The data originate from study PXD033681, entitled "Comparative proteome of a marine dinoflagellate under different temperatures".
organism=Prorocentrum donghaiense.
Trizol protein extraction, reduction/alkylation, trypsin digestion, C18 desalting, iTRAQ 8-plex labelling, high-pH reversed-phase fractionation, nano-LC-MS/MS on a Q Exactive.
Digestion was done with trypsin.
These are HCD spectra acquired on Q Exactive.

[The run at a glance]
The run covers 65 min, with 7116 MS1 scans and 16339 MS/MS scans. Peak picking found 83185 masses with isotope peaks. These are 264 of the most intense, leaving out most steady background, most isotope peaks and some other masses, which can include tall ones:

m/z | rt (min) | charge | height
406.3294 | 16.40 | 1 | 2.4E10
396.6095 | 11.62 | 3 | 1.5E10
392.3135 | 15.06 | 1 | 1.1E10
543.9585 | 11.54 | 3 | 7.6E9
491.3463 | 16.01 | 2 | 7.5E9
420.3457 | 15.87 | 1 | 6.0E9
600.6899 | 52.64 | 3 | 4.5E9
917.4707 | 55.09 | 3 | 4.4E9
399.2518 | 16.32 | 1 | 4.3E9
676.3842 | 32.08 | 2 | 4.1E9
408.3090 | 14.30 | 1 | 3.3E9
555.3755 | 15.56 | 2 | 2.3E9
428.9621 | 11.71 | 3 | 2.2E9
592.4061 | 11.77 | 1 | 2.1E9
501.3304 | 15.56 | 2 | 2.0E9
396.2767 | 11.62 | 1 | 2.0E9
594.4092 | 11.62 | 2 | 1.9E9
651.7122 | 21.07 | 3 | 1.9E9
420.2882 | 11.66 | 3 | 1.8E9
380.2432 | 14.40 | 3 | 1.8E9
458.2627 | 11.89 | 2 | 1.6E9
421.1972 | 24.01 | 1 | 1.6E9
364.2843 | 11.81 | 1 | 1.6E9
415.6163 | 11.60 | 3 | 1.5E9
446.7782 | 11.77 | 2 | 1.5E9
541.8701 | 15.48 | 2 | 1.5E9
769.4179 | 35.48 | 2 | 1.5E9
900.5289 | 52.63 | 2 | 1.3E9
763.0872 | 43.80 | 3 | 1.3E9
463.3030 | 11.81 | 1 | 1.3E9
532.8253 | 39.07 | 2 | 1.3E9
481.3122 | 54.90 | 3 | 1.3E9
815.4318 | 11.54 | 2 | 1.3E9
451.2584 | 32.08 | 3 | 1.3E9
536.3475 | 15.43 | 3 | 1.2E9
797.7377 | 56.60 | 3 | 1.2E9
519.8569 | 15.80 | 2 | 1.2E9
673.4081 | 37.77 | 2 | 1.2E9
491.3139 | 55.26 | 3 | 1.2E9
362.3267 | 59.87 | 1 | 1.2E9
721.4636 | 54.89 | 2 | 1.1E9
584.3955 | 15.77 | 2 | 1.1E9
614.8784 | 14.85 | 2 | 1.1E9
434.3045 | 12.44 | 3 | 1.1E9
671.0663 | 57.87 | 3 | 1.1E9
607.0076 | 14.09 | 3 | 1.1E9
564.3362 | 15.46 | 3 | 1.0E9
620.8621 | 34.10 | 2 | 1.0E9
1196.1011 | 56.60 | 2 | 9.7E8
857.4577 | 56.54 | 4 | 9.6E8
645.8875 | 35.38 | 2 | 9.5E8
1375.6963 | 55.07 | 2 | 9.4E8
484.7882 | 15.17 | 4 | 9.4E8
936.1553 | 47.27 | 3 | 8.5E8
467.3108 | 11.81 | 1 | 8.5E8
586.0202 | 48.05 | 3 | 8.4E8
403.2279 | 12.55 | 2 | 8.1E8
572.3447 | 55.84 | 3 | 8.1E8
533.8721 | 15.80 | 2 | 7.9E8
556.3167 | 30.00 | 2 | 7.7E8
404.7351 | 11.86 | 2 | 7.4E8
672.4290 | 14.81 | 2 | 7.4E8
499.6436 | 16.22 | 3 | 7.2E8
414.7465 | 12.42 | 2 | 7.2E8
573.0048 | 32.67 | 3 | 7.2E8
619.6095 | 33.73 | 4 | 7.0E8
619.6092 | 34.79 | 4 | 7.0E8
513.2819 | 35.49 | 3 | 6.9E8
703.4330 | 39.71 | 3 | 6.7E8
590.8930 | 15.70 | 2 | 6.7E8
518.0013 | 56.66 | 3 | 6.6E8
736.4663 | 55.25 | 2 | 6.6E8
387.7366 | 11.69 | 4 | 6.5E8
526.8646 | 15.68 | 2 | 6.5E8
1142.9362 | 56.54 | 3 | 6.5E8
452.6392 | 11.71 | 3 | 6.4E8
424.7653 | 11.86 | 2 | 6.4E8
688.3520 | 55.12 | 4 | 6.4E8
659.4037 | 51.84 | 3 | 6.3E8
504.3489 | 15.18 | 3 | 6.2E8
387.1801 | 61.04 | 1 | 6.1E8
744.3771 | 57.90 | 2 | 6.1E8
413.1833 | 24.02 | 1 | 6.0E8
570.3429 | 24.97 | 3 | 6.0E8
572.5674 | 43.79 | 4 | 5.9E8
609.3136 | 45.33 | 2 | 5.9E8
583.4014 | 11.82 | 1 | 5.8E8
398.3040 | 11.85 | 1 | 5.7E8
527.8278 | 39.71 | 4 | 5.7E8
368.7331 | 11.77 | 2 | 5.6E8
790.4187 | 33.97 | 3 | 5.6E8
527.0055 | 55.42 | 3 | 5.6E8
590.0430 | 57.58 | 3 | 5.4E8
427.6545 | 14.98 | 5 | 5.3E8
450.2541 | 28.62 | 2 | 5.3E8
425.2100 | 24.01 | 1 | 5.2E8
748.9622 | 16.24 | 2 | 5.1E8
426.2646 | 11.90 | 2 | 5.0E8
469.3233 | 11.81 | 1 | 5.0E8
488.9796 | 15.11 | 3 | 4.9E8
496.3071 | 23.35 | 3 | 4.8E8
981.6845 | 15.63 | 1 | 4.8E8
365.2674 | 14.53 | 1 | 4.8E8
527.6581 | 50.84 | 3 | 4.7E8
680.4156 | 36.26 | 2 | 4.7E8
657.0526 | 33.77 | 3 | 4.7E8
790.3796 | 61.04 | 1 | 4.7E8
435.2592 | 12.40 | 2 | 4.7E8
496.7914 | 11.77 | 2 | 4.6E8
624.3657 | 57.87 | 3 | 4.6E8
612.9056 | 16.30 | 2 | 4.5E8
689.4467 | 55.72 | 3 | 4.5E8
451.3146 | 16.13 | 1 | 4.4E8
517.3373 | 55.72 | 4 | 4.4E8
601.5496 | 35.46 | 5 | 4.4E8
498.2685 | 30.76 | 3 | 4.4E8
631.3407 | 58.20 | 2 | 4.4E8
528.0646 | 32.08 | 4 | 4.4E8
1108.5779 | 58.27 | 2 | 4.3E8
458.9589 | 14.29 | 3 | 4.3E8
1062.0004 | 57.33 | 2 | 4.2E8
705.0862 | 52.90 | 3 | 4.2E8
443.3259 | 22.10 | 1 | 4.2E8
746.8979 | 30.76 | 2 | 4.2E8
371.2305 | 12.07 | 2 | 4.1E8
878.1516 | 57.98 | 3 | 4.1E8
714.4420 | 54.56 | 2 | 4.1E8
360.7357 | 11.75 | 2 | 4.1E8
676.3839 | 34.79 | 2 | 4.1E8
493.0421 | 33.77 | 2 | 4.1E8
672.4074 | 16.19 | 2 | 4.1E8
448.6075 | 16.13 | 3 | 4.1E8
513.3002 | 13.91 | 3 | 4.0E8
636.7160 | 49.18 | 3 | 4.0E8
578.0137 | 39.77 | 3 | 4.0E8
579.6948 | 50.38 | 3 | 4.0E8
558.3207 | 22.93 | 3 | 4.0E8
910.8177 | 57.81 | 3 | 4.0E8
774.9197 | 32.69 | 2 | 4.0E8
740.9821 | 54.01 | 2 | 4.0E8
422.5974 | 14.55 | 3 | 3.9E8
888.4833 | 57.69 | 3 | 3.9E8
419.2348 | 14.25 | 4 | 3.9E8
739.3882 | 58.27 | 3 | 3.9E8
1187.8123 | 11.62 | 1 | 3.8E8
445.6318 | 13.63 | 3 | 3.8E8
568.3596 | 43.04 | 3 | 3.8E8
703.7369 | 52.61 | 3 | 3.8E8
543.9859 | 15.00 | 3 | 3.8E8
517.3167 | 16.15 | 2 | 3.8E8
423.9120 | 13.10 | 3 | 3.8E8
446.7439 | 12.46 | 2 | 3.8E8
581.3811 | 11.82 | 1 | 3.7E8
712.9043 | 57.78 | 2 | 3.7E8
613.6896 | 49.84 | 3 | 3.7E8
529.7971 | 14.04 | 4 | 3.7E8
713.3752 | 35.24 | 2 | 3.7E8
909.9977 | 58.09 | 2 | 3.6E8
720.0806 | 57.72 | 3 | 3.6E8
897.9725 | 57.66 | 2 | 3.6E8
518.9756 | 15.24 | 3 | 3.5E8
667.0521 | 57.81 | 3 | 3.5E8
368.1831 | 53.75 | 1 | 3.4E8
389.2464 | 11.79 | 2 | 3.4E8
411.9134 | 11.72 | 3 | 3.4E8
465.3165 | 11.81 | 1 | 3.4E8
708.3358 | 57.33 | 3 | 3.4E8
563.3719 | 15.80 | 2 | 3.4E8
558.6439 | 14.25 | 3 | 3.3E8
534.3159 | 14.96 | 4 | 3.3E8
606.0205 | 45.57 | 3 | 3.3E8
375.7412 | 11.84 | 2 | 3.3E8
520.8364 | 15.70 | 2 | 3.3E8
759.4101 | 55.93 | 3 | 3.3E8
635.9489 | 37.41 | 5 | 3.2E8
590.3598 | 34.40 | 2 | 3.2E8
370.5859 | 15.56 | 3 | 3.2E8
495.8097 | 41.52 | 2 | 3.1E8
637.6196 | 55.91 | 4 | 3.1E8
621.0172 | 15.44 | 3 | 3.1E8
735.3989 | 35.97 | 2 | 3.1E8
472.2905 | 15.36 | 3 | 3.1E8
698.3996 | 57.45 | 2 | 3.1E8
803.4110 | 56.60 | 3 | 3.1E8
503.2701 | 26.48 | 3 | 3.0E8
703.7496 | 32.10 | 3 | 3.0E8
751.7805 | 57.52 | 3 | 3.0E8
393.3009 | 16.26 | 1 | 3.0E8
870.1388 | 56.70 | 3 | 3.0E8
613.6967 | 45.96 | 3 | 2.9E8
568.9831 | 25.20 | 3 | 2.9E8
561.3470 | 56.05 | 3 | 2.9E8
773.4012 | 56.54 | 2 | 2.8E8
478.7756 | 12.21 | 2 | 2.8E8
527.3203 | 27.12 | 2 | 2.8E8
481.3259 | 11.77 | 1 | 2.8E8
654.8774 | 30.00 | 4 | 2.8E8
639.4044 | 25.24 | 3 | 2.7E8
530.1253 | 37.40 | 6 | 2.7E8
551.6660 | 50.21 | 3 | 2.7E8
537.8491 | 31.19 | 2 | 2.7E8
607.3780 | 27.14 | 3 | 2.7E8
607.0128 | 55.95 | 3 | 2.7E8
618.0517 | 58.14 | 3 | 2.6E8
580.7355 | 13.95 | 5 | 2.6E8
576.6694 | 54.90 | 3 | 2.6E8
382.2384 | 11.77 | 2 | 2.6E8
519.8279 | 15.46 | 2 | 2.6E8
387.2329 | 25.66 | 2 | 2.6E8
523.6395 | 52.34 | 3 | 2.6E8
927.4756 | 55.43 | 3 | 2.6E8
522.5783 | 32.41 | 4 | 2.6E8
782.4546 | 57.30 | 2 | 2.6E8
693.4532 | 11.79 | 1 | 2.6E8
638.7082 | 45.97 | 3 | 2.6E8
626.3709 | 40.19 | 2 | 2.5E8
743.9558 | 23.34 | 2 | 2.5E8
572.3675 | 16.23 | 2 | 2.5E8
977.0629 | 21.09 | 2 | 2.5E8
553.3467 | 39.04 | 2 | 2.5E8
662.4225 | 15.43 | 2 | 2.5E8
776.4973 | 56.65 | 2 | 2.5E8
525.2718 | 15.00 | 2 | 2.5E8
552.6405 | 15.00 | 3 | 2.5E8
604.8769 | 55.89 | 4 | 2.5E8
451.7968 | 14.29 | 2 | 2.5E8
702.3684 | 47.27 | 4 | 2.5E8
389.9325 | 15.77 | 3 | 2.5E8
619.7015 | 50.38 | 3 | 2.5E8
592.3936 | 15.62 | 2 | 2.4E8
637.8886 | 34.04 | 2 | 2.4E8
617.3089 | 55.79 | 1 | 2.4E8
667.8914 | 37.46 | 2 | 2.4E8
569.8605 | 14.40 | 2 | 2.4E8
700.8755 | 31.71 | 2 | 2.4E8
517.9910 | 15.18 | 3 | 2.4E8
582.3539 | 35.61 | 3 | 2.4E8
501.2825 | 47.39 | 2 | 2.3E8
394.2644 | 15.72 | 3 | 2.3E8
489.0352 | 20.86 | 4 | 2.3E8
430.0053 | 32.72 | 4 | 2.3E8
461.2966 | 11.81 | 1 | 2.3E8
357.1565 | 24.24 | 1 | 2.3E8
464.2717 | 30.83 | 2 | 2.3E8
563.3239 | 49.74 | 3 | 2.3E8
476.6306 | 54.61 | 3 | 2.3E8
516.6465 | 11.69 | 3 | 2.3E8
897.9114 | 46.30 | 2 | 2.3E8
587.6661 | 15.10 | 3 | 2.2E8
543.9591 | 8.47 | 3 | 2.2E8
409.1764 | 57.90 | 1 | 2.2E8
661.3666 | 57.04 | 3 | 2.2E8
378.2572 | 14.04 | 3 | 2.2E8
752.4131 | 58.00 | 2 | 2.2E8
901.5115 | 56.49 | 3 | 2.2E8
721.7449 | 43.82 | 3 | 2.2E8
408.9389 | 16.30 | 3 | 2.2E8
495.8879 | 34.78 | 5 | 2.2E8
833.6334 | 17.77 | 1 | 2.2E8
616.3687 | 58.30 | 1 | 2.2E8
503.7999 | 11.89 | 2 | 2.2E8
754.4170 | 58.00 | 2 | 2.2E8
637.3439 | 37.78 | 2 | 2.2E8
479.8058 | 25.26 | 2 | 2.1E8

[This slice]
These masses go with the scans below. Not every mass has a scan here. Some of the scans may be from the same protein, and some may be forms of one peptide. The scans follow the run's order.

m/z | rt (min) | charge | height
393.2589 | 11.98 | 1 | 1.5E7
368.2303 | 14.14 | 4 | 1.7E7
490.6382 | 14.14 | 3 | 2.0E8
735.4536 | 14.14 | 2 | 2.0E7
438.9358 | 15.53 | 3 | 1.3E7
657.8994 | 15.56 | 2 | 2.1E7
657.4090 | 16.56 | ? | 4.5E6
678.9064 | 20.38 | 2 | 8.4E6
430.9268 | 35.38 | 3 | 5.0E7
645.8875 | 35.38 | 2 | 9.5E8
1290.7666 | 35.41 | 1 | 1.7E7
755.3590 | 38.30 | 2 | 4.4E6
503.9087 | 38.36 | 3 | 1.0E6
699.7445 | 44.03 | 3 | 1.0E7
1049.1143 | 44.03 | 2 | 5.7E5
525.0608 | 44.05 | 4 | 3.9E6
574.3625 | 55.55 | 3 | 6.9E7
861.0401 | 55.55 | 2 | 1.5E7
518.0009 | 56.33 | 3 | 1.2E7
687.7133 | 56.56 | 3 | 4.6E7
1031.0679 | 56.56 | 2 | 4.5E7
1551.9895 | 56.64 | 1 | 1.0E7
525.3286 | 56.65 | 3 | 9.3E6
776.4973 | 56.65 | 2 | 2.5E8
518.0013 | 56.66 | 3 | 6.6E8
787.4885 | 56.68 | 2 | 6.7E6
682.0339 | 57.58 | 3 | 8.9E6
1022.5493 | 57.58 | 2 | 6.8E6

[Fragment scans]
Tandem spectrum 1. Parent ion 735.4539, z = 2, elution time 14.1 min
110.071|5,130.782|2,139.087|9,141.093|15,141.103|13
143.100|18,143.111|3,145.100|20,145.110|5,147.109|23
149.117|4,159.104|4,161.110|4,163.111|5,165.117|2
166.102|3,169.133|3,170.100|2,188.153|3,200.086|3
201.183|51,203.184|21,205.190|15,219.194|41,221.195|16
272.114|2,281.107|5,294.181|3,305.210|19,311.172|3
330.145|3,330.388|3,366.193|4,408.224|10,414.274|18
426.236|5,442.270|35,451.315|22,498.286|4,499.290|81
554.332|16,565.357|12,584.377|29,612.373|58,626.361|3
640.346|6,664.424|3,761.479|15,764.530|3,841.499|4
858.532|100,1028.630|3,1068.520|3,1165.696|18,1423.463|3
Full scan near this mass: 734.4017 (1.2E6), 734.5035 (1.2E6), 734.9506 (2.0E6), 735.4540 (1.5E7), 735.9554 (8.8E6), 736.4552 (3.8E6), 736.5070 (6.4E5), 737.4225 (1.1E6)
Suggested sequence: [iTRAQ8plex]-HGIPPVNK[iTRAQ8plex] [almost certain]
Annotation:
imm(H) 110.071
internal PPV 294.181
whole tag 305.210
internal PVN 311.172
internal PPVN 408.224
a(1) 414.274
b(1) 442.270
y(1) 451.315
b(2) 499.290
y(2) 565.357
a(3) 584.377
b(3) 612.373
y(3) 664.424
y(4) 761.479
y(5)-NH3 841.499
y(5) 858.532
y(7) 1028.630

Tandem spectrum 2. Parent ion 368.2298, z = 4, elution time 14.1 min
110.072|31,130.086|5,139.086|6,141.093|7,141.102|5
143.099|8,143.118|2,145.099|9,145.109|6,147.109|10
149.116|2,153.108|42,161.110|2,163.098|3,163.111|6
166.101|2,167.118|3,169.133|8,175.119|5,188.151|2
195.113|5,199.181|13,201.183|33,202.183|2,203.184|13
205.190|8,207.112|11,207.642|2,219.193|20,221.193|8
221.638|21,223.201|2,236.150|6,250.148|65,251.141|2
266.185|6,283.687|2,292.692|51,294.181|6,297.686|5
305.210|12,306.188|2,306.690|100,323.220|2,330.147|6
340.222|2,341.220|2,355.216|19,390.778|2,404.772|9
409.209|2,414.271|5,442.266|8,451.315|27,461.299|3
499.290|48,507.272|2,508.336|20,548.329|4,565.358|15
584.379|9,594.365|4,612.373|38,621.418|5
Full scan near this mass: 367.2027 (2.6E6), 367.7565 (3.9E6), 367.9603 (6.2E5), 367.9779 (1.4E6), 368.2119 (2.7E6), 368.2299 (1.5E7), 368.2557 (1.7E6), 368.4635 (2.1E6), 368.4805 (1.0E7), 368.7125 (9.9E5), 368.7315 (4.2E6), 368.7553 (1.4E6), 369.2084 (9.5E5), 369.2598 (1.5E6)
Same neutral mass as scan 1, at another charge and at about the same time. Shared peaks include that scan's b(1), b(2), b(3), y(1) and y(2).
Suggested sequence: [iTRAQ8plex]-HGIPPVNK[iTRAQ8plex] [highly likely]
Annotation:
imm(H) 110.072
internal PP-CO 167.118
internal PP 195.113
b(1) 2+ 221.638
b(2) 2+ 250.148
internal PPV 294.181
b(3)-H2O 2+ 297.686
whole tag 305.210
b(3) 2+ 306.690
b(4) 2+ 355.216
a(1) 414.271
b(1) 442.266
y(1) 451.315
b(2) 499.290
y(2)-NH3 548.329
y(2) 565.358
a(3) 584.379
b(3)-H2O 594.365
b(3) 612.373

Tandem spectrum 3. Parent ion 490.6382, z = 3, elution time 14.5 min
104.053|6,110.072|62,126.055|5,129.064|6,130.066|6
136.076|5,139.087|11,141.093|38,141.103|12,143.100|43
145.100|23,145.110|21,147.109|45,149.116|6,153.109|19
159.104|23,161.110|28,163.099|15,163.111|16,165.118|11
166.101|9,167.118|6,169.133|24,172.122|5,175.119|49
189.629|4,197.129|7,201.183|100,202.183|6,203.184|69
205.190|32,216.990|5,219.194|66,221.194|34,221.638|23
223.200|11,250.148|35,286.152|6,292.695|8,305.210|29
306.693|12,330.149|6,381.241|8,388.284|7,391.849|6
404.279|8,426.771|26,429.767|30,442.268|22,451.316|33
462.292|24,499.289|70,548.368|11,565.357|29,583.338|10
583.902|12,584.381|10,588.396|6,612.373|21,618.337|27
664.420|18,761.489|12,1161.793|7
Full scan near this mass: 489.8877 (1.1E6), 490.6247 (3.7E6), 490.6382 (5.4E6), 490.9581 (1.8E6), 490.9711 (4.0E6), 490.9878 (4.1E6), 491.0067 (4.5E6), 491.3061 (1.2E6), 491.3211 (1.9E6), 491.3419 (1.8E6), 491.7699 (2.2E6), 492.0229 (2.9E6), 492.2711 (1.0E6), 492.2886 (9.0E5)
Same neutral mass as scan 1, in a different charge state and at about the same time. Shared peaks include that scan's b(1), b(2), b(3), y(1), y(2) and y(3).
Suggested sequence: [iTRAQ8plex]-HGIPPVNK[iTRAQ8plex] [almost certain]
Annotation:
imm(H) 110.072
b(1) 2+ 221.638
b(2) 2+ 250.148
whole tag 305.210
b(3) 2+ 306.693
y(4) 2+ 381.241
y(5) 2+ 429.767
b(1) 442.268
y(1) 451.316
b(2) 499.289
y(2) 565.357
a(3) 584.381
b(3) 612.373
y(3) 664.420

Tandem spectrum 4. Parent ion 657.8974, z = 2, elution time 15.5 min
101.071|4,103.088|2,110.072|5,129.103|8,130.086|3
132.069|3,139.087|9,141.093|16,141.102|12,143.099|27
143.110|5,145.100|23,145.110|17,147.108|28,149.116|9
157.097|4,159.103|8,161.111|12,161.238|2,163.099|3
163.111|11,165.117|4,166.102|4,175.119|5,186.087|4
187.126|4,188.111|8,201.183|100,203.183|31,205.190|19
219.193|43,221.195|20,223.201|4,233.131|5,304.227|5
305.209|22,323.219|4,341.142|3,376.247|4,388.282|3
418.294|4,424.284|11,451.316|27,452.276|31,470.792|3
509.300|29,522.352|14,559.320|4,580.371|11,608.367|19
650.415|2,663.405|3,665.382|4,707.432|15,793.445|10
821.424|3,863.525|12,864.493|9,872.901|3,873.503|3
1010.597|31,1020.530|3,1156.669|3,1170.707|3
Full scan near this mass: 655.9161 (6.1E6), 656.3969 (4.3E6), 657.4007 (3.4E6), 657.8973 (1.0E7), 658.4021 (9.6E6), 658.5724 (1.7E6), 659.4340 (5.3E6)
Suggested sequence: [iTRAQ8plex]-FGVGQAK[iTRAQ8plex] [highly likely]
Annotation:
imm(Q) 101.071
whole tag 305.209
a(1) 424.284
y(1) 451.316
b(1) 452.276
b(2) 509.300
y(2) 522.352
a(3) 580.371
b(3) 608.367
y(3) 650.415
b(4) 665.382
y(4) 707.432
b(5) 793.445
y(6) 863.525
b(6) 864.493

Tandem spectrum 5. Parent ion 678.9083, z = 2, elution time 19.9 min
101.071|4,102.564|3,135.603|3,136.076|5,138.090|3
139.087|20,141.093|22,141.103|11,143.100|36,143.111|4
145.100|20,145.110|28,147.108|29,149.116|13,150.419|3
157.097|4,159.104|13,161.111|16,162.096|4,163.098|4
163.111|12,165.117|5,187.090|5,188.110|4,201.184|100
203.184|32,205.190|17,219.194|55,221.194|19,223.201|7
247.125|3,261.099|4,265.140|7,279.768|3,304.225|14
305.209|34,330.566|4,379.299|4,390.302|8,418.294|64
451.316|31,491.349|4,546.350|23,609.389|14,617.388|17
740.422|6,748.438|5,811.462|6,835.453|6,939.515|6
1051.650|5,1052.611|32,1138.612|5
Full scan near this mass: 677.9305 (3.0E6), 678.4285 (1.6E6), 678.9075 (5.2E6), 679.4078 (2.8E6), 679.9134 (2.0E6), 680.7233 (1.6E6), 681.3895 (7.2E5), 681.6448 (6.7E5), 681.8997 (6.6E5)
Suggested sequence: [iTRAQ8plex]-LAGAMSAK[iTRAQ8plex] [highly likely]
Annotation:
whole tag 305.209
a(1) 390.302
b(1) 418.294
y(1) 451.316
b(3) 546.350
y(3) 609.389
b(4) 617.388
y(4) 740.422
b(5) 748.438
y(5) 811.462
b(6) 835.453
y(7) 939.515

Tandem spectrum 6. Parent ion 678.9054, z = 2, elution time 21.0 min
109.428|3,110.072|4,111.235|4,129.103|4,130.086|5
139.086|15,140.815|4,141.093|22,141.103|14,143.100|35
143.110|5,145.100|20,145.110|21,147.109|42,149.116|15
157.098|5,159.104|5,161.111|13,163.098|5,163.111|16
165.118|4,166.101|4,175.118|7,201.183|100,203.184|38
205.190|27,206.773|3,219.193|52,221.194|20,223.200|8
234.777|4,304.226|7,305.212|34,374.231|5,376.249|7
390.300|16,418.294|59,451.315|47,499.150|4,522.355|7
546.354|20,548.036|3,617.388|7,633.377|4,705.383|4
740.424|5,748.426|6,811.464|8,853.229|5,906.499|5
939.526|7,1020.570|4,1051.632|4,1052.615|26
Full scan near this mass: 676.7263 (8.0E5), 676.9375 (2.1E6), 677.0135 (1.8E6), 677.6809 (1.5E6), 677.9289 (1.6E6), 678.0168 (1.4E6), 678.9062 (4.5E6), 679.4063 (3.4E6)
The same precursor as scan 5. The peaks in common include scan 5's b(1), b(3), b(4), b(5), y(1), y(4), y(5) and y(7).
Suggested sequence: [iTRAQ8plex]-LAGAMSAK[iTRAQ8plex] [more likely than not]
Annotation:
whole tag 305.212
a(1) 390.300
b(1) 418.294
y(1) 451.315
y(2) 522.355
b(3) 546.354
b(4) 617.388
y(4) 740.424
b(5) 748.426
y(5) 811.464
b(7) 906.499
y(7) 939.526

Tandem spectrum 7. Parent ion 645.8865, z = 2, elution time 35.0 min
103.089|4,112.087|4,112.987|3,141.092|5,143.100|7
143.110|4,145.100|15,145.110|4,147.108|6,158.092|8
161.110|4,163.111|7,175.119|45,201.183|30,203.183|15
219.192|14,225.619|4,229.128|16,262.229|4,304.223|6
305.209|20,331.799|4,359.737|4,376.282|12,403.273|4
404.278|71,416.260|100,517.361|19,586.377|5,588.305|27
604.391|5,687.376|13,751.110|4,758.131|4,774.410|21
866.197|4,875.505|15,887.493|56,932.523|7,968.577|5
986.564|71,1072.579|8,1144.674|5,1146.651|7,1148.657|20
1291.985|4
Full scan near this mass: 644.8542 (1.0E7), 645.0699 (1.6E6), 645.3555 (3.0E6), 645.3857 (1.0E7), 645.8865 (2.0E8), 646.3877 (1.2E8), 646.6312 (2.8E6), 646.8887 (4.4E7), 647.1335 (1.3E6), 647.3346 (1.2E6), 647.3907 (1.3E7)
Suggested sequence: [iTRAQ8plex]-VLSVGDGIAR [almost certain]
Annotation:
imm(R-NH3) 112.087
y(1)-NH3 158.092
y(1) 175.119
y(2)-NH3 229.128
whole tag 305.209
a(1) 376.282
b(1) 404.278
y(4) 416.260
b(2) 517.361
b(3)-H2O 586.377
y(6) 588.305
b(3) 604.391
y(7) 687.376
y(8) 774.410
b(6) 875.505
y(9) 887.493
b(7) 932.523

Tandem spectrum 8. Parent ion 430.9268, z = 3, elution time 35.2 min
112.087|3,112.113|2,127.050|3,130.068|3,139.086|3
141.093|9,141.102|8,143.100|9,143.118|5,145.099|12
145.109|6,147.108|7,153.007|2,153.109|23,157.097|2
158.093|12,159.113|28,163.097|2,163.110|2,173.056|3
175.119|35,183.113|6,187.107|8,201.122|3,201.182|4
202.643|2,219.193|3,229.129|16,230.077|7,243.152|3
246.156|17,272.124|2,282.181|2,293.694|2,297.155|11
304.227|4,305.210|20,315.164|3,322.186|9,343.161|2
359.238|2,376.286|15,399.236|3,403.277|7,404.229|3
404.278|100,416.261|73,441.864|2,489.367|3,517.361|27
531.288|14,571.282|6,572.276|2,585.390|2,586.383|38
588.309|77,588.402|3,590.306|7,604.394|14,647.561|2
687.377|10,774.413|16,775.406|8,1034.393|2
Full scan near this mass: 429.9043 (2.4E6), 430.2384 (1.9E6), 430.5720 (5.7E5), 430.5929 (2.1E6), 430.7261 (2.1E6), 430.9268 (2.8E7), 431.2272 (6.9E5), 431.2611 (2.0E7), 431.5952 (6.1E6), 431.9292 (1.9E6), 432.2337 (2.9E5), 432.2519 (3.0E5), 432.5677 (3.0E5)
The same neutral mass as scan 7, at another charge and at about the same time. Shared peaks include scan 7's b(1), b(2), b(3), y(1), y(4), y(6), y(7) and y(8).
Suggested sequence: [iTRAQ8plex]-VLSVGDGIAR [almost certain]
Annotation:
imm(R-NH3) 112.087
internal VG 157.097
y(1)-NH3 158.093
internal SV-CO 159.113
internal GD 173.056
y(1) 175.119
internal LS-H2O 183.113
internal SV 187.107
internal LS 201.122
y(2)-NH3 229.129
internal GDG 230.077
y(2) 246.156
internal VGD 272.124
whole tag 305.210
internal GDGI 343.161
y(3) 359.238
a(1) 376.286
y(4)-NH3 399.236
b(1) 404.278
y(4) 416.261
a(2) 489.367
b(2) 517.361
y(5) 531.288
y(6)-NH3 571.282
b(3)-H2O 586.383
y(6) 588.309
b(3) 604.394
y(7) 687.377
y(8) 774.413

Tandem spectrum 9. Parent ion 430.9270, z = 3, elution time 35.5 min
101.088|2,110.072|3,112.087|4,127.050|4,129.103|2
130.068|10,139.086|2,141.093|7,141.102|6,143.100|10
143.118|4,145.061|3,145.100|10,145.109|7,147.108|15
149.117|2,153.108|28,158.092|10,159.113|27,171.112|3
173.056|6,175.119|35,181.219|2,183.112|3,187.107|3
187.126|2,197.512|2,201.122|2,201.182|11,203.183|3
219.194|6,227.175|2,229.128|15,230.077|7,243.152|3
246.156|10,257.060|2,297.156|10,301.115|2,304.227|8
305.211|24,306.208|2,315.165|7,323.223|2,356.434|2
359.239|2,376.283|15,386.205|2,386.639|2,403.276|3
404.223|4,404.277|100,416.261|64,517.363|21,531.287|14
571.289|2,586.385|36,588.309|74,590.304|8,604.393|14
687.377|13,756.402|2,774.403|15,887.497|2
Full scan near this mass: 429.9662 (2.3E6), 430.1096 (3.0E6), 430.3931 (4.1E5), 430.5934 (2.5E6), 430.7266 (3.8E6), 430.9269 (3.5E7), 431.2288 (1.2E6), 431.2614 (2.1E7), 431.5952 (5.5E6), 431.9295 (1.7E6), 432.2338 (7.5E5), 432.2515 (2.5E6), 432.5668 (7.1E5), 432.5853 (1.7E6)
The same precursor as scan 8 and at about the same time. Recurring here: that scan's y(1), y(2), y(3), y(4), y(5), y(6), y(7) and y(8).
Suggested sequence: [iTRAQ8plex]-VLSVGDGIAR [almost certain]
Annotation:
imm(R-NH3) 112.087
internal GI-CO 143.118
internal GD-CO 145.061
y(1)-NH3 158.092
internal SV-CO 159.113
internal GI 171.112
internal GD 173.056
y(1) 175.119
internal LS-H2O 183.112
internal SV 187.107
internal LS 201.122
y(2)-NH3 229.128
internal GDG 230.077
y(2) 246.156
whole tag 305.211
y(3) 359.239
a(1) 376.283
b(1) 404.277
y(4) 416.261
b(2) 517.363
y(5) 531.287
b(3)-H2O 586.385
y(6) 588.309
b(3) 604.393
y(7) 687.377
y(8)-H2O 756.402
y(8) 774.403
y(9) 887.497

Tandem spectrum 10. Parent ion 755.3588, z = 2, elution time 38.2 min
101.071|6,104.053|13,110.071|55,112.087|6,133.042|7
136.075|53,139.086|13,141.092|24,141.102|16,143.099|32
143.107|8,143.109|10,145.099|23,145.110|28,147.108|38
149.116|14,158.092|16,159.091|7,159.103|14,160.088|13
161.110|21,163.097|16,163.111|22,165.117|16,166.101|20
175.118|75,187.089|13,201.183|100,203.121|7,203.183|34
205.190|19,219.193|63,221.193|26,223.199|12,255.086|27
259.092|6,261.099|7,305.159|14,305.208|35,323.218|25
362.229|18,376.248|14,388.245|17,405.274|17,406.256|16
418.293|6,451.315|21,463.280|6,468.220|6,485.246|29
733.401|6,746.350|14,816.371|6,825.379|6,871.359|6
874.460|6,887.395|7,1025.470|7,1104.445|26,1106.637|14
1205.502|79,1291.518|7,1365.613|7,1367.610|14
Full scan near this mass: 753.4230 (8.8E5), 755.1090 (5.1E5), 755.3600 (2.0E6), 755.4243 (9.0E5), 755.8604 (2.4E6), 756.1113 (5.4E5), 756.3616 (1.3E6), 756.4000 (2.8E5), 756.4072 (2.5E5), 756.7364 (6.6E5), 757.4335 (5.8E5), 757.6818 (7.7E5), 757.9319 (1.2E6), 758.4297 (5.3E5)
Suggested sequence: [iTRAQ8plex]-TGC[Carbamidomethyl]AMAEYFR [almost certain]
Annotation:
imm(M) 104.053
imm(R-NH3) 112.087
imm(C(cam)) 133.042
imm(Y) 136.075
y(1)-NH3 158.092
y(1) 175.118
y(2)-NH3 305.159
whole tag 305.208
b(1) 406.256
b(2) 463.280
y(3)-NH3 468.220
y(3) 485.246
prec-H2O 2+ 746.350
y(6) 816.371
b(5) 825.379
y(7) 887.395
b(7) 1025.470
y(9) 1104.445

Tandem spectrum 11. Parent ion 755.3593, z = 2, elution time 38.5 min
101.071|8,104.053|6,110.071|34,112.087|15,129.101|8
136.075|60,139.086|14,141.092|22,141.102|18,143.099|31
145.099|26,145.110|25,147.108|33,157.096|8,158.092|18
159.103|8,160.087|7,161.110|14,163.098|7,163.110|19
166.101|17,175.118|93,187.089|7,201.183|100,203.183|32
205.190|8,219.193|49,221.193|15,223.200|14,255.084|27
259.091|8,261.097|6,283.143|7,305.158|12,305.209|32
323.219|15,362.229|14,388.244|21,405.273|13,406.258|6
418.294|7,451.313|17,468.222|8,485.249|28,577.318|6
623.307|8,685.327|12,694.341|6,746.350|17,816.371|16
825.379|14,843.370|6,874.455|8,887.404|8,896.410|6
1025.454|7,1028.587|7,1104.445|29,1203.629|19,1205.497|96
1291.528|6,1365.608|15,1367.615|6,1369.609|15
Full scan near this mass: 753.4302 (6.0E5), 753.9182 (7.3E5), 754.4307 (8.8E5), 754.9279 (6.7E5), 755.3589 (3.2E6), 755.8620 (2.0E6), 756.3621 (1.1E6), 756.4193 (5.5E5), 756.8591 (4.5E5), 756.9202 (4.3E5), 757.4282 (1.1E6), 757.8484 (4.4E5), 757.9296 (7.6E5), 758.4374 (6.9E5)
The same precursor as scan 10 and at about the same time. Recurring here: that scan's b(1), b(5), b(7), y(1), y(3), y(6), y(7) and y(9).
Suggested sequence: [iTRAQ8plex]-TGC[Carbamidomethyl]AMAEYFR [almost certain]
Annotation:
imm(M) 104.053
imm(R-NH3) 112.087
imm(Y) 136.075
y(1)-NH3 158.092
y(1) 175.118
y(2)-NH3 305.158
whole tag 305.209
b(1) 406.258
y(3)-NH3 468.222
y(3) 485.249
b(3) 623.307
y(5) 685.327
b(4) 694.341
prec-H2O 2+ 746.350
y(6) 816.371
b(5) 825.379
y(7) 887.404
b(6) 896.410
b(7) 1025.454
y(9) 1104.445

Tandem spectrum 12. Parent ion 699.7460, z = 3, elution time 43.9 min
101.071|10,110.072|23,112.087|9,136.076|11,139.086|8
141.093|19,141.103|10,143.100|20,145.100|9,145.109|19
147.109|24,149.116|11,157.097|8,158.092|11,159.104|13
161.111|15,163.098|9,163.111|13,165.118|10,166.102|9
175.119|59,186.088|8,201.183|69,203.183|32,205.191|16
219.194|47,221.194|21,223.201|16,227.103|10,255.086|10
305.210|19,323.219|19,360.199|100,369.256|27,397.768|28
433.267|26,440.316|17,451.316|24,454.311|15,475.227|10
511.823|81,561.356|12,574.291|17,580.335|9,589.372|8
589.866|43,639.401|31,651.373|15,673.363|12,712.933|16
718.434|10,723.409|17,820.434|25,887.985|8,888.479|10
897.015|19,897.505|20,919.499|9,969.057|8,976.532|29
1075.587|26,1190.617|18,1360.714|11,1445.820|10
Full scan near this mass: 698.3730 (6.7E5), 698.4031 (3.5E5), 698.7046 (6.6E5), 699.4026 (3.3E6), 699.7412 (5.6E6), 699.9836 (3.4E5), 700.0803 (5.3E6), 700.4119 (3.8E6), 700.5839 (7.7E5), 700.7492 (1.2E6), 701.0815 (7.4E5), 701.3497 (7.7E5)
Suggested sequence: [iTRAQ8plex]-K[iTRAQ8plex]GIDVGVFVVDGQR [almost certain]
Annotation:
imm(Q) 101.071
imm(R-NH3) 112.087
internal VG 157.097
y(1)-NH3 158.092
y(1) 175.119
internal GQ 186.088
whole tag 305.210
y(3) 360.199
b(1) 2+ 369.256
b(2) 2+ 397.768
b(3) 2+ 454.311
y(4) 475.227
b(4) 2+ 511.823
b(5) 2+ 561.356
y(5) 574.291
b(6) 2+ 589.866
b(7) 2+ 639.401
y(6) 673.363
b(8) 2+ 712.933
y(7) 820.434
y(8) 919.499
y(9) 976.532
y(10) 1075.587
y(11) 1190.617
y(13) 1360.714

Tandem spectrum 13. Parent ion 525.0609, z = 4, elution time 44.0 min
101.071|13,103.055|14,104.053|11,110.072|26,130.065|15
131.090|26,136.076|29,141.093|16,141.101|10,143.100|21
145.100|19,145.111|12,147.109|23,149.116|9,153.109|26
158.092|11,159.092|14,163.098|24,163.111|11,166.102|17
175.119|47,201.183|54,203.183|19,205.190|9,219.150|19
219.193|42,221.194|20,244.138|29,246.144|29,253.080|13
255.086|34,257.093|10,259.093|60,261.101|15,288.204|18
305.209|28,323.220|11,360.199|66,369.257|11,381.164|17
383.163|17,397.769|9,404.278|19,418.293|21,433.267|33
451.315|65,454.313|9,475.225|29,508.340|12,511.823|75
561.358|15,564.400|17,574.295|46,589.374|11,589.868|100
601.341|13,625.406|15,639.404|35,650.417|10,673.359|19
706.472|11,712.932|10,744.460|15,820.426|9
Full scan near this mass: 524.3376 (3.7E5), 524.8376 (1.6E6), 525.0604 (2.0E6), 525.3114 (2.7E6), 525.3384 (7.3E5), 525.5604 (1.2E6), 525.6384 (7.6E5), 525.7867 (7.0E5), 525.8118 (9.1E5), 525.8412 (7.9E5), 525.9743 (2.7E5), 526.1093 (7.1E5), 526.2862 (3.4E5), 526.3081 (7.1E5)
Same neutral mass as scan 12, in a different charge state and at about the same time. The peaks in common include scan 12's b(7) 2+, b(8) 2+, y(1), y(3), y(4), y(5), y(6) and y(7).
Suggested sequence: [iTRAQ8plex]-K[iTRAQ8plex]GIDVGVFVVDGQR [almost certain]
Annotation:
imm(Q) 101.071
y(1)-NH3 158.092
y(1) 175.119
whole tag 305.209
y(3) 360.199
b(1) 2+ 369.257
b(2) 2+ 397.769
b(3) 2+ 454.313
y(4) 475.225
b(4) 2+ 511.823
b(5) 2+ 561.358
y(5) 574.295
b(6) 2+ 589.868
b(7) 2+ 639.404
y(6) 673.359
b(8) 2+ 712.932
y(7) 820.426

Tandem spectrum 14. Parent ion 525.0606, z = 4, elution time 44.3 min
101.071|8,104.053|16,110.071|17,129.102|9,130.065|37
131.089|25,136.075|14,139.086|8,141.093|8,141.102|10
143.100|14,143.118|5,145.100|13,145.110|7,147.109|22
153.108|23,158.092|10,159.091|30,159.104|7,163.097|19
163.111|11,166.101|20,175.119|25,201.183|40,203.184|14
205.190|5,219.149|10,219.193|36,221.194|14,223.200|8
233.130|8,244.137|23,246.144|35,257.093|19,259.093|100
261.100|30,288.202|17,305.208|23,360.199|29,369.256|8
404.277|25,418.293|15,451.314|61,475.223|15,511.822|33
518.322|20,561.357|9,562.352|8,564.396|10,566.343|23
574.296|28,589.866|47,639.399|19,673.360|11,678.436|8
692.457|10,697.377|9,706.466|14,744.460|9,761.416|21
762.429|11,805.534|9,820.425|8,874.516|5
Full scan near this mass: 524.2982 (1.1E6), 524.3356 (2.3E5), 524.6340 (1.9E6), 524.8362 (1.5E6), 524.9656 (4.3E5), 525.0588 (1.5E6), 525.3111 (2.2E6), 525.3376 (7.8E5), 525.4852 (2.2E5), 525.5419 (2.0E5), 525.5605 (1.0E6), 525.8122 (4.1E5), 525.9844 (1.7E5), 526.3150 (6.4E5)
The same precursor as scan 13 and at about the same time. The peaks in common include that scan's b(6) 2+, b(7) 2+, y(1), y(3), y(4), y(5), y(6) and y(7).
Suggested sequence: [iTRAQ8plex]-K[iTRAQ8plex]GIDVGVFVVDGQR [almost certain]
Annotation:
imm(Q) 101.071
y(1)-NH3 158.092
y(1) 175.119
whole tag 305.208
y(3) 360.199
b(1) 2+ 369.256
y(4) 475.223
b(4) 2+ 511.822
b(5) 2+ 561.357
y(5) 574.296
b(6) 2+ 589.866
b(7) 2+ 639.399
y(6) 673.360
y(7) 820.425

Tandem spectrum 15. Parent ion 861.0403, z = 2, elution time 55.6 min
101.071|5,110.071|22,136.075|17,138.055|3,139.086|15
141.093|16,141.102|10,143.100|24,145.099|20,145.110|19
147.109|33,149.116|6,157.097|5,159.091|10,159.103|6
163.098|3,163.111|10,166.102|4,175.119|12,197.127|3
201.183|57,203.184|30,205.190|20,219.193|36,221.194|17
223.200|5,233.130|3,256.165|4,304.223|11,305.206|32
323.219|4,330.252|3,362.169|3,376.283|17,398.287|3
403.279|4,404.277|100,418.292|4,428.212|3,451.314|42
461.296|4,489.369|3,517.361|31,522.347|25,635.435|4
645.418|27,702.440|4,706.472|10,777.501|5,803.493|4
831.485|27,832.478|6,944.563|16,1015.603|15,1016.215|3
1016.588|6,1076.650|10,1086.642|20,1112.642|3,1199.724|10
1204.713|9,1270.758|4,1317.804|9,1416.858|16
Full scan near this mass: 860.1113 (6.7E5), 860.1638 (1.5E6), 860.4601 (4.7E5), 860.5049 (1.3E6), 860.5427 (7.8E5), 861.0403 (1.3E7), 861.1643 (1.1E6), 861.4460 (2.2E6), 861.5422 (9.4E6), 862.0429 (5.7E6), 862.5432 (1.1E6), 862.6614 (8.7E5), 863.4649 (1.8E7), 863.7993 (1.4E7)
Suggested sequence: [iTRAQ8plex]-VLQGELAALAK[iTRAQ8plex] [almost certain]
Annotation:
imm(Q) 101.071
internal LAA 256.165
a(1) 376.283
b(1) 404.277
internal LQGE 428.212
y(1) 451.314
a(2) 489.369
b(2) 517.361
y(2) 522.347
y(3) 635.435
b(3) 645.418
b(4) 702.440
y(4) 706.472
y(5) 777.501
b(5) 831.485
b(6) 944.563
b(7) 1015.603
y(8) 1076.650
b(8) 1086.642
b(9) 1199.724
y(9) 1204.713
b(10) 1270.758
y(10) 1317.804

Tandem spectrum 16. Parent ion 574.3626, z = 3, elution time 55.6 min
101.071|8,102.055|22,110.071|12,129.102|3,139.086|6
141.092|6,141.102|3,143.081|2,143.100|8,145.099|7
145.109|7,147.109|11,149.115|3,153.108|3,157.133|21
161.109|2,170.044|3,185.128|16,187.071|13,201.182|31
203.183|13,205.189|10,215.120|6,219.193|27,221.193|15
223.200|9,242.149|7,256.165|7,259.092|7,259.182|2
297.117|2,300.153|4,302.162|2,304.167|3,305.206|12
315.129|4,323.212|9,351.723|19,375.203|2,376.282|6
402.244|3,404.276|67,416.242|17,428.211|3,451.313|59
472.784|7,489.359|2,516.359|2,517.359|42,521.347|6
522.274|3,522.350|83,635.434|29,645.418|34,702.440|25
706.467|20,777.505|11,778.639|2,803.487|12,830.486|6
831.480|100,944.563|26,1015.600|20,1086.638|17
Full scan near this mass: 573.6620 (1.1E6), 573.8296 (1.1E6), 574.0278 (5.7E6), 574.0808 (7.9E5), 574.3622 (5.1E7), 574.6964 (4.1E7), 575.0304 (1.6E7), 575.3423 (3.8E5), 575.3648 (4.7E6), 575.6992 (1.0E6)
Same neutral mass as scan 15, at another charge and at about the same time. Recurring here: that scan's b(6), b(7), b(8), y(1), y(2), y(3), y(4) and y(5).
Suggested sequence: [iTRAQ8plex]-VLQGELAALAK[iTRAQ8plex] [almost certain]
Annotation:
imm(Q) 101.071
imm(E) 102.055
internal AA 143.081
internal LA-CO 157.133
internal LA 185.128
internal GE 187.071
internal LQ 242.149
internal LAA 256.165
internal QGE-H2O 297.117
internal GEL 300.153
internal QGE 315.129
a(1) 376.282
y(9) 3+ 402.244
b(1) 404.276
internal LQGE 428.211
y(1) 451.313
b(2) 517.359
y(2) 522.350
y(3) 635.434
b(3) 645.418
b(4) 702.440
y(4) 706.467
y(5) 777.505
a(5) 803.487
b(5) 831.480
b(6) 944.563
b(7) 1015.600
b(8) 1086.638

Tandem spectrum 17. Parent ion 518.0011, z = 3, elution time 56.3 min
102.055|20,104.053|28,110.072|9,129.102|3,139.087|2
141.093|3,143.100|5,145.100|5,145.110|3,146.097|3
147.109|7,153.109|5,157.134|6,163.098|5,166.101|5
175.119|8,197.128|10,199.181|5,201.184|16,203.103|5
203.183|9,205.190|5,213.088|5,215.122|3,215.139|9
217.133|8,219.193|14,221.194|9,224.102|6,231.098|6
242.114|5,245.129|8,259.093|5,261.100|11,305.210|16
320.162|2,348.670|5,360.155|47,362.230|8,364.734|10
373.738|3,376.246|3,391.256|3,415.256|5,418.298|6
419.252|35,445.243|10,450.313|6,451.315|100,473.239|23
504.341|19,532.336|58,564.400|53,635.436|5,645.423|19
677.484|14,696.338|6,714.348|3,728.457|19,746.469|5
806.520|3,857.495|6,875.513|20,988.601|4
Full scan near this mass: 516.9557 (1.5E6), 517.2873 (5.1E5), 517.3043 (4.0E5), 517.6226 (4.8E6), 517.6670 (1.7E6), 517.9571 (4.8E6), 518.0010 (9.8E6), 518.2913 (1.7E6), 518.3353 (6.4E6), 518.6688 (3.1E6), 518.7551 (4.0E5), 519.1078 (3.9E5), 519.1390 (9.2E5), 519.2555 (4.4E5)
Suggested sequence: [iTRAQ8plex]-GGILTELLK[iTRAQ8plex] [almost certain]
Annotation:
imm(E) 102.055
internal LT-H2O 197.128
internal TE-CO 203.103
internal TE-H2O 213.088
internal LT 215.139
internal TE 231.098
whole tag 305.210
b(1) 362.230
a(2) 391.256
b(2) 419.252
y(1) 451.315
a(3) 504.341
b(3) 532.336
y(2) 564.400
b(4) 645.423
y(3) 677.484
b(5)-H2O 728.457
b(5) 746.469
y(4) 806.520
b(6)-H2O 857.495
b(6) 875.513
b(7) 988.601

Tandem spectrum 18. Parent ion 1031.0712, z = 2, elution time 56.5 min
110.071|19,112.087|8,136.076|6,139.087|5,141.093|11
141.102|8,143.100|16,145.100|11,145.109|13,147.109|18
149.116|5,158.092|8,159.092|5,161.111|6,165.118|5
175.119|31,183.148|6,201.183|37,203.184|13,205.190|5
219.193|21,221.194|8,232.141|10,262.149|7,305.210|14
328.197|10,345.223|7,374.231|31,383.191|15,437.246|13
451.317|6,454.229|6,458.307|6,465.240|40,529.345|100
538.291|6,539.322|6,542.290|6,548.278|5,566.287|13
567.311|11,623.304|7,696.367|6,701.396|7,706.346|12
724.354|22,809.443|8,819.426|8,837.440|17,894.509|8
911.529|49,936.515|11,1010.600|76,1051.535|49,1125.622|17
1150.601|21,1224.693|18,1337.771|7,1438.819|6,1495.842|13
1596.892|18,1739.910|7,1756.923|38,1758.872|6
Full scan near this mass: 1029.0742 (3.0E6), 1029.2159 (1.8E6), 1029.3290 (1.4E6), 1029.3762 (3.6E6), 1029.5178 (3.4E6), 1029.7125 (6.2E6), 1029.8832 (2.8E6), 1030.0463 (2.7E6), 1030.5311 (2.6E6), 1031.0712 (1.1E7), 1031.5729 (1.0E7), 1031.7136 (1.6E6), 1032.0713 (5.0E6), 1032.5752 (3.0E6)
Suggested sequence: [iTRAQ8plex]-C[Carbamidomethyl]TGTIVDVPIGDALLGR [almost certain]
Annotation:
imm(R-NH3) 112.087
y(1)-NH3 158.092
y(1) 175.119
y(2) 232.141
whole tag 305.210
y(3)-NH3 328.197
y(3) 345.223
internal PIGD 383.191
a(1) 437.246
internal PIGDA 454.229
y(4) 458.307
b(1) 465.240
y(5) 529.345
a(2) 538.291
b(2)-H2O 548.278
b(2) 566.287
internal PIGDAL 567.311
b(3) 623.304
a(4) 696.367
y(7) 701.396
b(4)-H2O 706.346
b(4) 724.354
a(5) 809.443
b(5)-H2O 819.426
b(5) 837.440
y(9)-NH3 894.509
y(9) 911.529
b(6) 936.515
y(10) 1010.600
b(7) 1051.535
y(11) 1125.622
b(8) 1150.601
y(12) 1224.693
y(13) 1337.771
y(14) 1438.819
y(15) 1495.842
y(16) 1596.892

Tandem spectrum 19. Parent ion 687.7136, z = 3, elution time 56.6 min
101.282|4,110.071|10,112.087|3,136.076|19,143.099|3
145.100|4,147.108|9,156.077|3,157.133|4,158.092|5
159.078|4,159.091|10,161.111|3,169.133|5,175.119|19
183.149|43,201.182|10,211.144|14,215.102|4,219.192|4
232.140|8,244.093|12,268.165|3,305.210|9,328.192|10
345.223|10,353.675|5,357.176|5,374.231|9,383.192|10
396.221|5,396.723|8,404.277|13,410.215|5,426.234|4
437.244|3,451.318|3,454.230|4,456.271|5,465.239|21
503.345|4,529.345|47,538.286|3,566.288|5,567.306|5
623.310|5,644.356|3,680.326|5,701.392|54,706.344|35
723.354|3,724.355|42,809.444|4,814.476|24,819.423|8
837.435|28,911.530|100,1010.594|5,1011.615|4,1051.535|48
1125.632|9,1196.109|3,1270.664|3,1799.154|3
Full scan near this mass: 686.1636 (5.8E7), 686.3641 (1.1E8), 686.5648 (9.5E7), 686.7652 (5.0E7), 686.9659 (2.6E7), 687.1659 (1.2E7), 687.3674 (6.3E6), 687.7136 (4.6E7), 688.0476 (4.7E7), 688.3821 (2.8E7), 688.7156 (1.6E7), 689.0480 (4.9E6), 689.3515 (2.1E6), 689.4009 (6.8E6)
Same neutral mass as scan 18, at another charge and at about the same time. Shared peaks include scan 18's y(1), y(2), y(3), y(5), y(7), y(9), y(10) and y(11).
Suggested sequence: [iTRAQ8plex]-C[Carbamidomethyl]TGTIVDVPIGDALLGR [almost certain]
Annotation:
imm(R-NH3) 112.087
y(1)-NH3 158.092
internal TG 159.078
y(1) 175.119
internal PI-CO 183.149
internal PI 211.144
internal VD 215.102
y(2) 232.140
internal GDA 244.093
internal PIG 268.165
whole tag 305.210
y(3)-NH3 328.192
y(3) 345.223
internal IGDA 357.176
internal PIGD 383.192
a(1) 437.244
internal PIGDA 454.230
y(9) 2+ 456.271
b(1) 465.239
y(5) 529.345
b(2) 566.288
b(3) 623.310
y(7) 701.392
b(4)-H2O 706.344
b(4) 724.355
a(5) 809.444
y(8) 814.476
b(5)-H2O 819.423
b(5) 837.435
y(9) 911.530
y(10) 1010.594
b(7) 1051.535
y(11) 1125.632

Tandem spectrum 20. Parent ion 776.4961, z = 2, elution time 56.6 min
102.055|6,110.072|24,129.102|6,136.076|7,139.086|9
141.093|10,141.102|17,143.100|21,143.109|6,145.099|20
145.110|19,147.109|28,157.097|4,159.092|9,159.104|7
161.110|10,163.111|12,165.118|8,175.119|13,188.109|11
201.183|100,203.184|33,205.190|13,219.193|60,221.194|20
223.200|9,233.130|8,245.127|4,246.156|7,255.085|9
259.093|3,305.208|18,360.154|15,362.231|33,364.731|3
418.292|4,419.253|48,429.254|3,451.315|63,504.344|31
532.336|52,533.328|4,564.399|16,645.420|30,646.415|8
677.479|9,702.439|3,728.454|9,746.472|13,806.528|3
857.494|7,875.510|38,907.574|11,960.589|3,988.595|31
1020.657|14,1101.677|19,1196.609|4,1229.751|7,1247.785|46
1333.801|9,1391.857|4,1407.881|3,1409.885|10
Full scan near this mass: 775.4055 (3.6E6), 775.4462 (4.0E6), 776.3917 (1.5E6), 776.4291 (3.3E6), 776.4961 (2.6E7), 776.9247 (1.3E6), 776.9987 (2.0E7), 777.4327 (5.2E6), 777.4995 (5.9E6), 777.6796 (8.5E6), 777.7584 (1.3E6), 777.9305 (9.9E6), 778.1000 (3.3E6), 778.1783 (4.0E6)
The same neutral mass as scan 17, at another charge and at about the same time. The peaks in common include scan 17's b(4), b(5), b(6), b(7), y(1), y(2), y(3) and y(4).
Suggested sequence: [iTRAQ8plex]-GGILTELLK[iTRAQ8plex] [almost certain]
Annotation:
imm(E) 102.055
b(1) 362.231
b(2) 419.253
y(1) 451.315
a(3) 504.344
b(3) 532.336
y(2) 564.399
b(4) 645.420
y(3) 677.479
b(5)-H2O 728.454
b(5) 746.472
y(4) 806.528
b(6)-H2O 857.494
b(6) 875.510
y(5) 907.574
b(7) 988.595
y(6) 1020.657
b(8) 1101.677

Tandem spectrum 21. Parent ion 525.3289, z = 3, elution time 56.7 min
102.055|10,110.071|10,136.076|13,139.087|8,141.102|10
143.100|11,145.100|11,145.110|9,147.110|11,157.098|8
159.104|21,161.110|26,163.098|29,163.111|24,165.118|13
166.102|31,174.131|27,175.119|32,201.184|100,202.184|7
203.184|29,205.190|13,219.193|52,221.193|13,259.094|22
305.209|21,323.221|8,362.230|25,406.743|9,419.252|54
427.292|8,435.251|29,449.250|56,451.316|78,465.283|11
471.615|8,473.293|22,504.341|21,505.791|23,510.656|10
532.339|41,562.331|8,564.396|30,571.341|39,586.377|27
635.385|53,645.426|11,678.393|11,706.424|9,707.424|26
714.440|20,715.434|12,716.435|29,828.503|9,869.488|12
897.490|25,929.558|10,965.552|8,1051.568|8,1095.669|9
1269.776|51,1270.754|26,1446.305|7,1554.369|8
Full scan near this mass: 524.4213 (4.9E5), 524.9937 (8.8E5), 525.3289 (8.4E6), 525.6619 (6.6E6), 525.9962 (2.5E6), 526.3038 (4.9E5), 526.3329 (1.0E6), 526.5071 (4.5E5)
Compared with scan 17, the neutral mass is about 21.98 Da heavier. Recurring here: scan 17's b(1), b(2), b(3), b(4), y(1) and y(2). Moved by the same mass: scan 17's b(6) to 897.490, y(4) to 828.503.
Suggested sequence: [iTRAQ8plex]-GGILTELLK[iTRAQ8plex] with a sodium ion in place of a proton (+21.982 Da) (unlocalised) [highly likely]
Annotation:
whole tag 305.209
b(1) 362.230
b(2) 419.252
y(1) 451.316
y(5) 2+ 465.283
a(3) 504.341
b(3) 532.339
y(2) 564.396
b(4) 645.426
y(4) 828.503
b(6) 897.490
y(5) 929.558

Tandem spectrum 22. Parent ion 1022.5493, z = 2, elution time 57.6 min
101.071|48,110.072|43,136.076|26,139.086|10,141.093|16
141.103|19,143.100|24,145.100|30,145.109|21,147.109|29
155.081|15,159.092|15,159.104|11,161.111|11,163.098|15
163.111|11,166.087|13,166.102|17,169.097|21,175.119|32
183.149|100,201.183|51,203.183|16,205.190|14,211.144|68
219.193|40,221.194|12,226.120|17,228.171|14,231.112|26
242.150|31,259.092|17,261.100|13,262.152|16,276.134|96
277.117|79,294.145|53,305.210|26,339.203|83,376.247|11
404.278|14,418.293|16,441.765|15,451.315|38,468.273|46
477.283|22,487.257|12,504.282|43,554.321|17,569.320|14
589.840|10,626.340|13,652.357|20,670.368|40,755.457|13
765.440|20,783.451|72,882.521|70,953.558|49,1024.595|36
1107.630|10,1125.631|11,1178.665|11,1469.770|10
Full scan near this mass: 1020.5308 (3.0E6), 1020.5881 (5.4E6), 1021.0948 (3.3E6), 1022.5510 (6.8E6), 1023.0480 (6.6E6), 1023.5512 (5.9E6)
Suggested sequence: [iTRAQ8plex]-YTTIVAATASDAAPLQF [almost certain]
Annotation:
imm(Q) 101.071
imm(Y) 136.076
y(1) 166.087
internal VAA 242.150
y(2)-H2O 276.134
y(2)-NH3 277.117
y(2) 294.145
whole tag 305.210
internal PLQ 339.203
b(1) 468.273
y(4)-NH3 487.257
y(4) 504.282
b(2) 569.320
b(3)-H2O 652.357
b(3) 670.368
a(4) 755.457
b(4)-H2O 765.440
b(4) 783.451
b(5) 882.521
b(6) 953.558
b(7) 1024.595
b(8)-H2O 1107.630
b(8) 1125.631
b(9)-H2O 1178.665
b(12) 1469.770

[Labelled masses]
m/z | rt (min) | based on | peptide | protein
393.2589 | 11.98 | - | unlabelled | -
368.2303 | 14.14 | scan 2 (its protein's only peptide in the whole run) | [iTRAQ8plex]-HGIPPVNK[iTRAQ8plex] | Uncharacterized protein (A0ABN9U3L3) (rests on one peptide)
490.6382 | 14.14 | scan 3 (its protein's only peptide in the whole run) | [iTRAQ8plex]-HGIPPVNK[iTRAQ8plex] | Uncharacterized protein (A0ABN9U3L3) (rests on one peptide)
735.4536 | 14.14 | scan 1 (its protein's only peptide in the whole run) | [iTRAQ8plex]-HGIPPVNK[iTRAQ8plex] | Uncharacterized protein (A0ABN9U3L3) (rests on one peptide)
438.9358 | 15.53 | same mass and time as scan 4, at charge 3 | [iTRAQ8plex]-FGVGQAK[iTRAQ8plex] | Protein kinase domain-containing protein (A0ABN9V3S5)
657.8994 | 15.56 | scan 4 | [iTRAQ8plex]-FGVGQAK[iTRAQ8plex] | Protein kinase domain-containing protein (A0ABN9V3S5)
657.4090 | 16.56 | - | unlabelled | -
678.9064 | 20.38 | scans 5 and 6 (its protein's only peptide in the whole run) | [iTRAQ8plex]-LAGAMSAK[iTRAQ8plex] | Uncharacterized protein (A0ABN9XQT6) (rests on one peptide)
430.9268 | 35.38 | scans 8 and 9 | [iTRAQ8plex]-VLSVGDGIAR | ATP synthase subunit alpha (A0ABN9PDD5)
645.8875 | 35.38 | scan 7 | [iTRAQ8plex]-VLSVGDGIAR | ATP synthase subunit alpha (A0ABN9PDD5)
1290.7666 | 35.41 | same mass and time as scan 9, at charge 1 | [iTRAQ8plex]-VLSVGDGIAR | ATP synthase subunit alpha (A0ABN9PDD5)
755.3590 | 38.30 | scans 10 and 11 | [iTRAQ8plex]-TGC[Carbamidomethyl]AMAEYFR | ATP synthase subunit alpha (A0ABN9PDD5)
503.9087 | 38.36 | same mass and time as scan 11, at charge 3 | [iTRAQ8plex]-TGC[Carbamidomethyl]AMAEYFR | ATP synthase subunit alpha (A0ABN9PDD5)
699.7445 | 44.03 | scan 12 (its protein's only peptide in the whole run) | [iTRAQ8plex]-K[iTRAQ8plex]GIDVGVFVVDGQR | J domain-containing protein (A0ABN9RZN1) (rests on one peptide)
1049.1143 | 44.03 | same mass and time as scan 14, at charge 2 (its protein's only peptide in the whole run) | [iTRAQ8plex]-K[iTRAQ8plex]GIDVGVFVVDGQR | J domain-containing protein (A0ABN9RZN1) (rests on one peptide)
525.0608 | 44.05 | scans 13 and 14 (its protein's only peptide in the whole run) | [iTRAQ8plex]-K[iTRAQ8plex]GIDVGVFVVDGQR | J domain-containing protein (A0ABN9RZN1) (rests on one peptide)
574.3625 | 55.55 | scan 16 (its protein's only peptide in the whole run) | [iTRAQ8plex]-VLQGELAALAK[iTRAQ8plex] | Uncharacterized protein (A0ABN9UJZ4) (rests on one peptide)
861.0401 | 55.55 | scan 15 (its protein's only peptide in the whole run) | [iTRAQ8plex]-VLQGELAALAK[iTRAQ8plex] | Uncharacterized protein (A0ABN9UJZ4) (rests on one peptide)
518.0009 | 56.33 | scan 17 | [iTRAQ8plex]-GGILTELLK[iTRAQ8plex] | ATP synthase subunit alpha (A0ABN9PDD5)
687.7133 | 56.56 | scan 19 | [iTRAQ8plex]-C[Carbamidomethyl]TGTIVDVPIGDALLGR | ATP synthase subunit alpha (A0ABN9PDD5)
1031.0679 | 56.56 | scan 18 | [iTRAQ8plex]-C[Carbamidomethyl]TGTIVDVPIGDALLGR | ATP synthase subunit alpha (A0ABN9PDD5)
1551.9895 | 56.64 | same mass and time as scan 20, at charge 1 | [iTRAQ8plex]-GGILTELLK[iTRAQ8plex] | ATP synthase subunit alpha (A0ABN9PDD5)
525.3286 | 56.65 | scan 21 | [iTRAQ8plex]-GGILTELLK[iTRAQ8plex] and a sodium ion in place of a proton (+21.982 Da), position not fixed by the fragments | ATP synthase subunit alpha (A0ABN9PDD5)
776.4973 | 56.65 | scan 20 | [iTRAQ8plex]-GGILTELLK[iTRAQ8plex] | ATP synthase subunit alpha (A0ABN9PDD5)
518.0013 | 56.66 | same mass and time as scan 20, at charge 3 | [iTRAQ8plex]-GGILTELLK[iTRAQ8plex] | ATP synthase subunit alpha (A0ABN9PDD5)
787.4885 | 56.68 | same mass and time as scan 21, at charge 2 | [iTRAQ8plex]-GGILTELLK[iTRAQ8plex] with a sodium ion in place of a proton (+21.982 Da); the site is not settled | ATP synthase subunit alpha (A0ABN9PDD5)
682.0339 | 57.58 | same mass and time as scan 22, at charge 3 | [iTRAQ8plex]-YTTIVAATASDAAPLQF | ATP synthase subunit alpha (A0ABN9PDD5)
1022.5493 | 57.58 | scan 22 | [iTRAQ8plex]-YTTIVAATASDAAPLQF | ATP synthase subunit alpha (A0ABN9PDD5)

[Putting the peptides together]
- Scans 7, 8, 9, 10, 11, 17, 18, 19, 20, 21 and 22: 5 peptides of ATP synthase subunit alpha (PCOR1329_LOCUS89, A0ABN9PDD5, Prorocentrum cordatum). These scans cover residues 82-91, 141-157, 279-295, 300-309 and 473-481 of its 569 residues.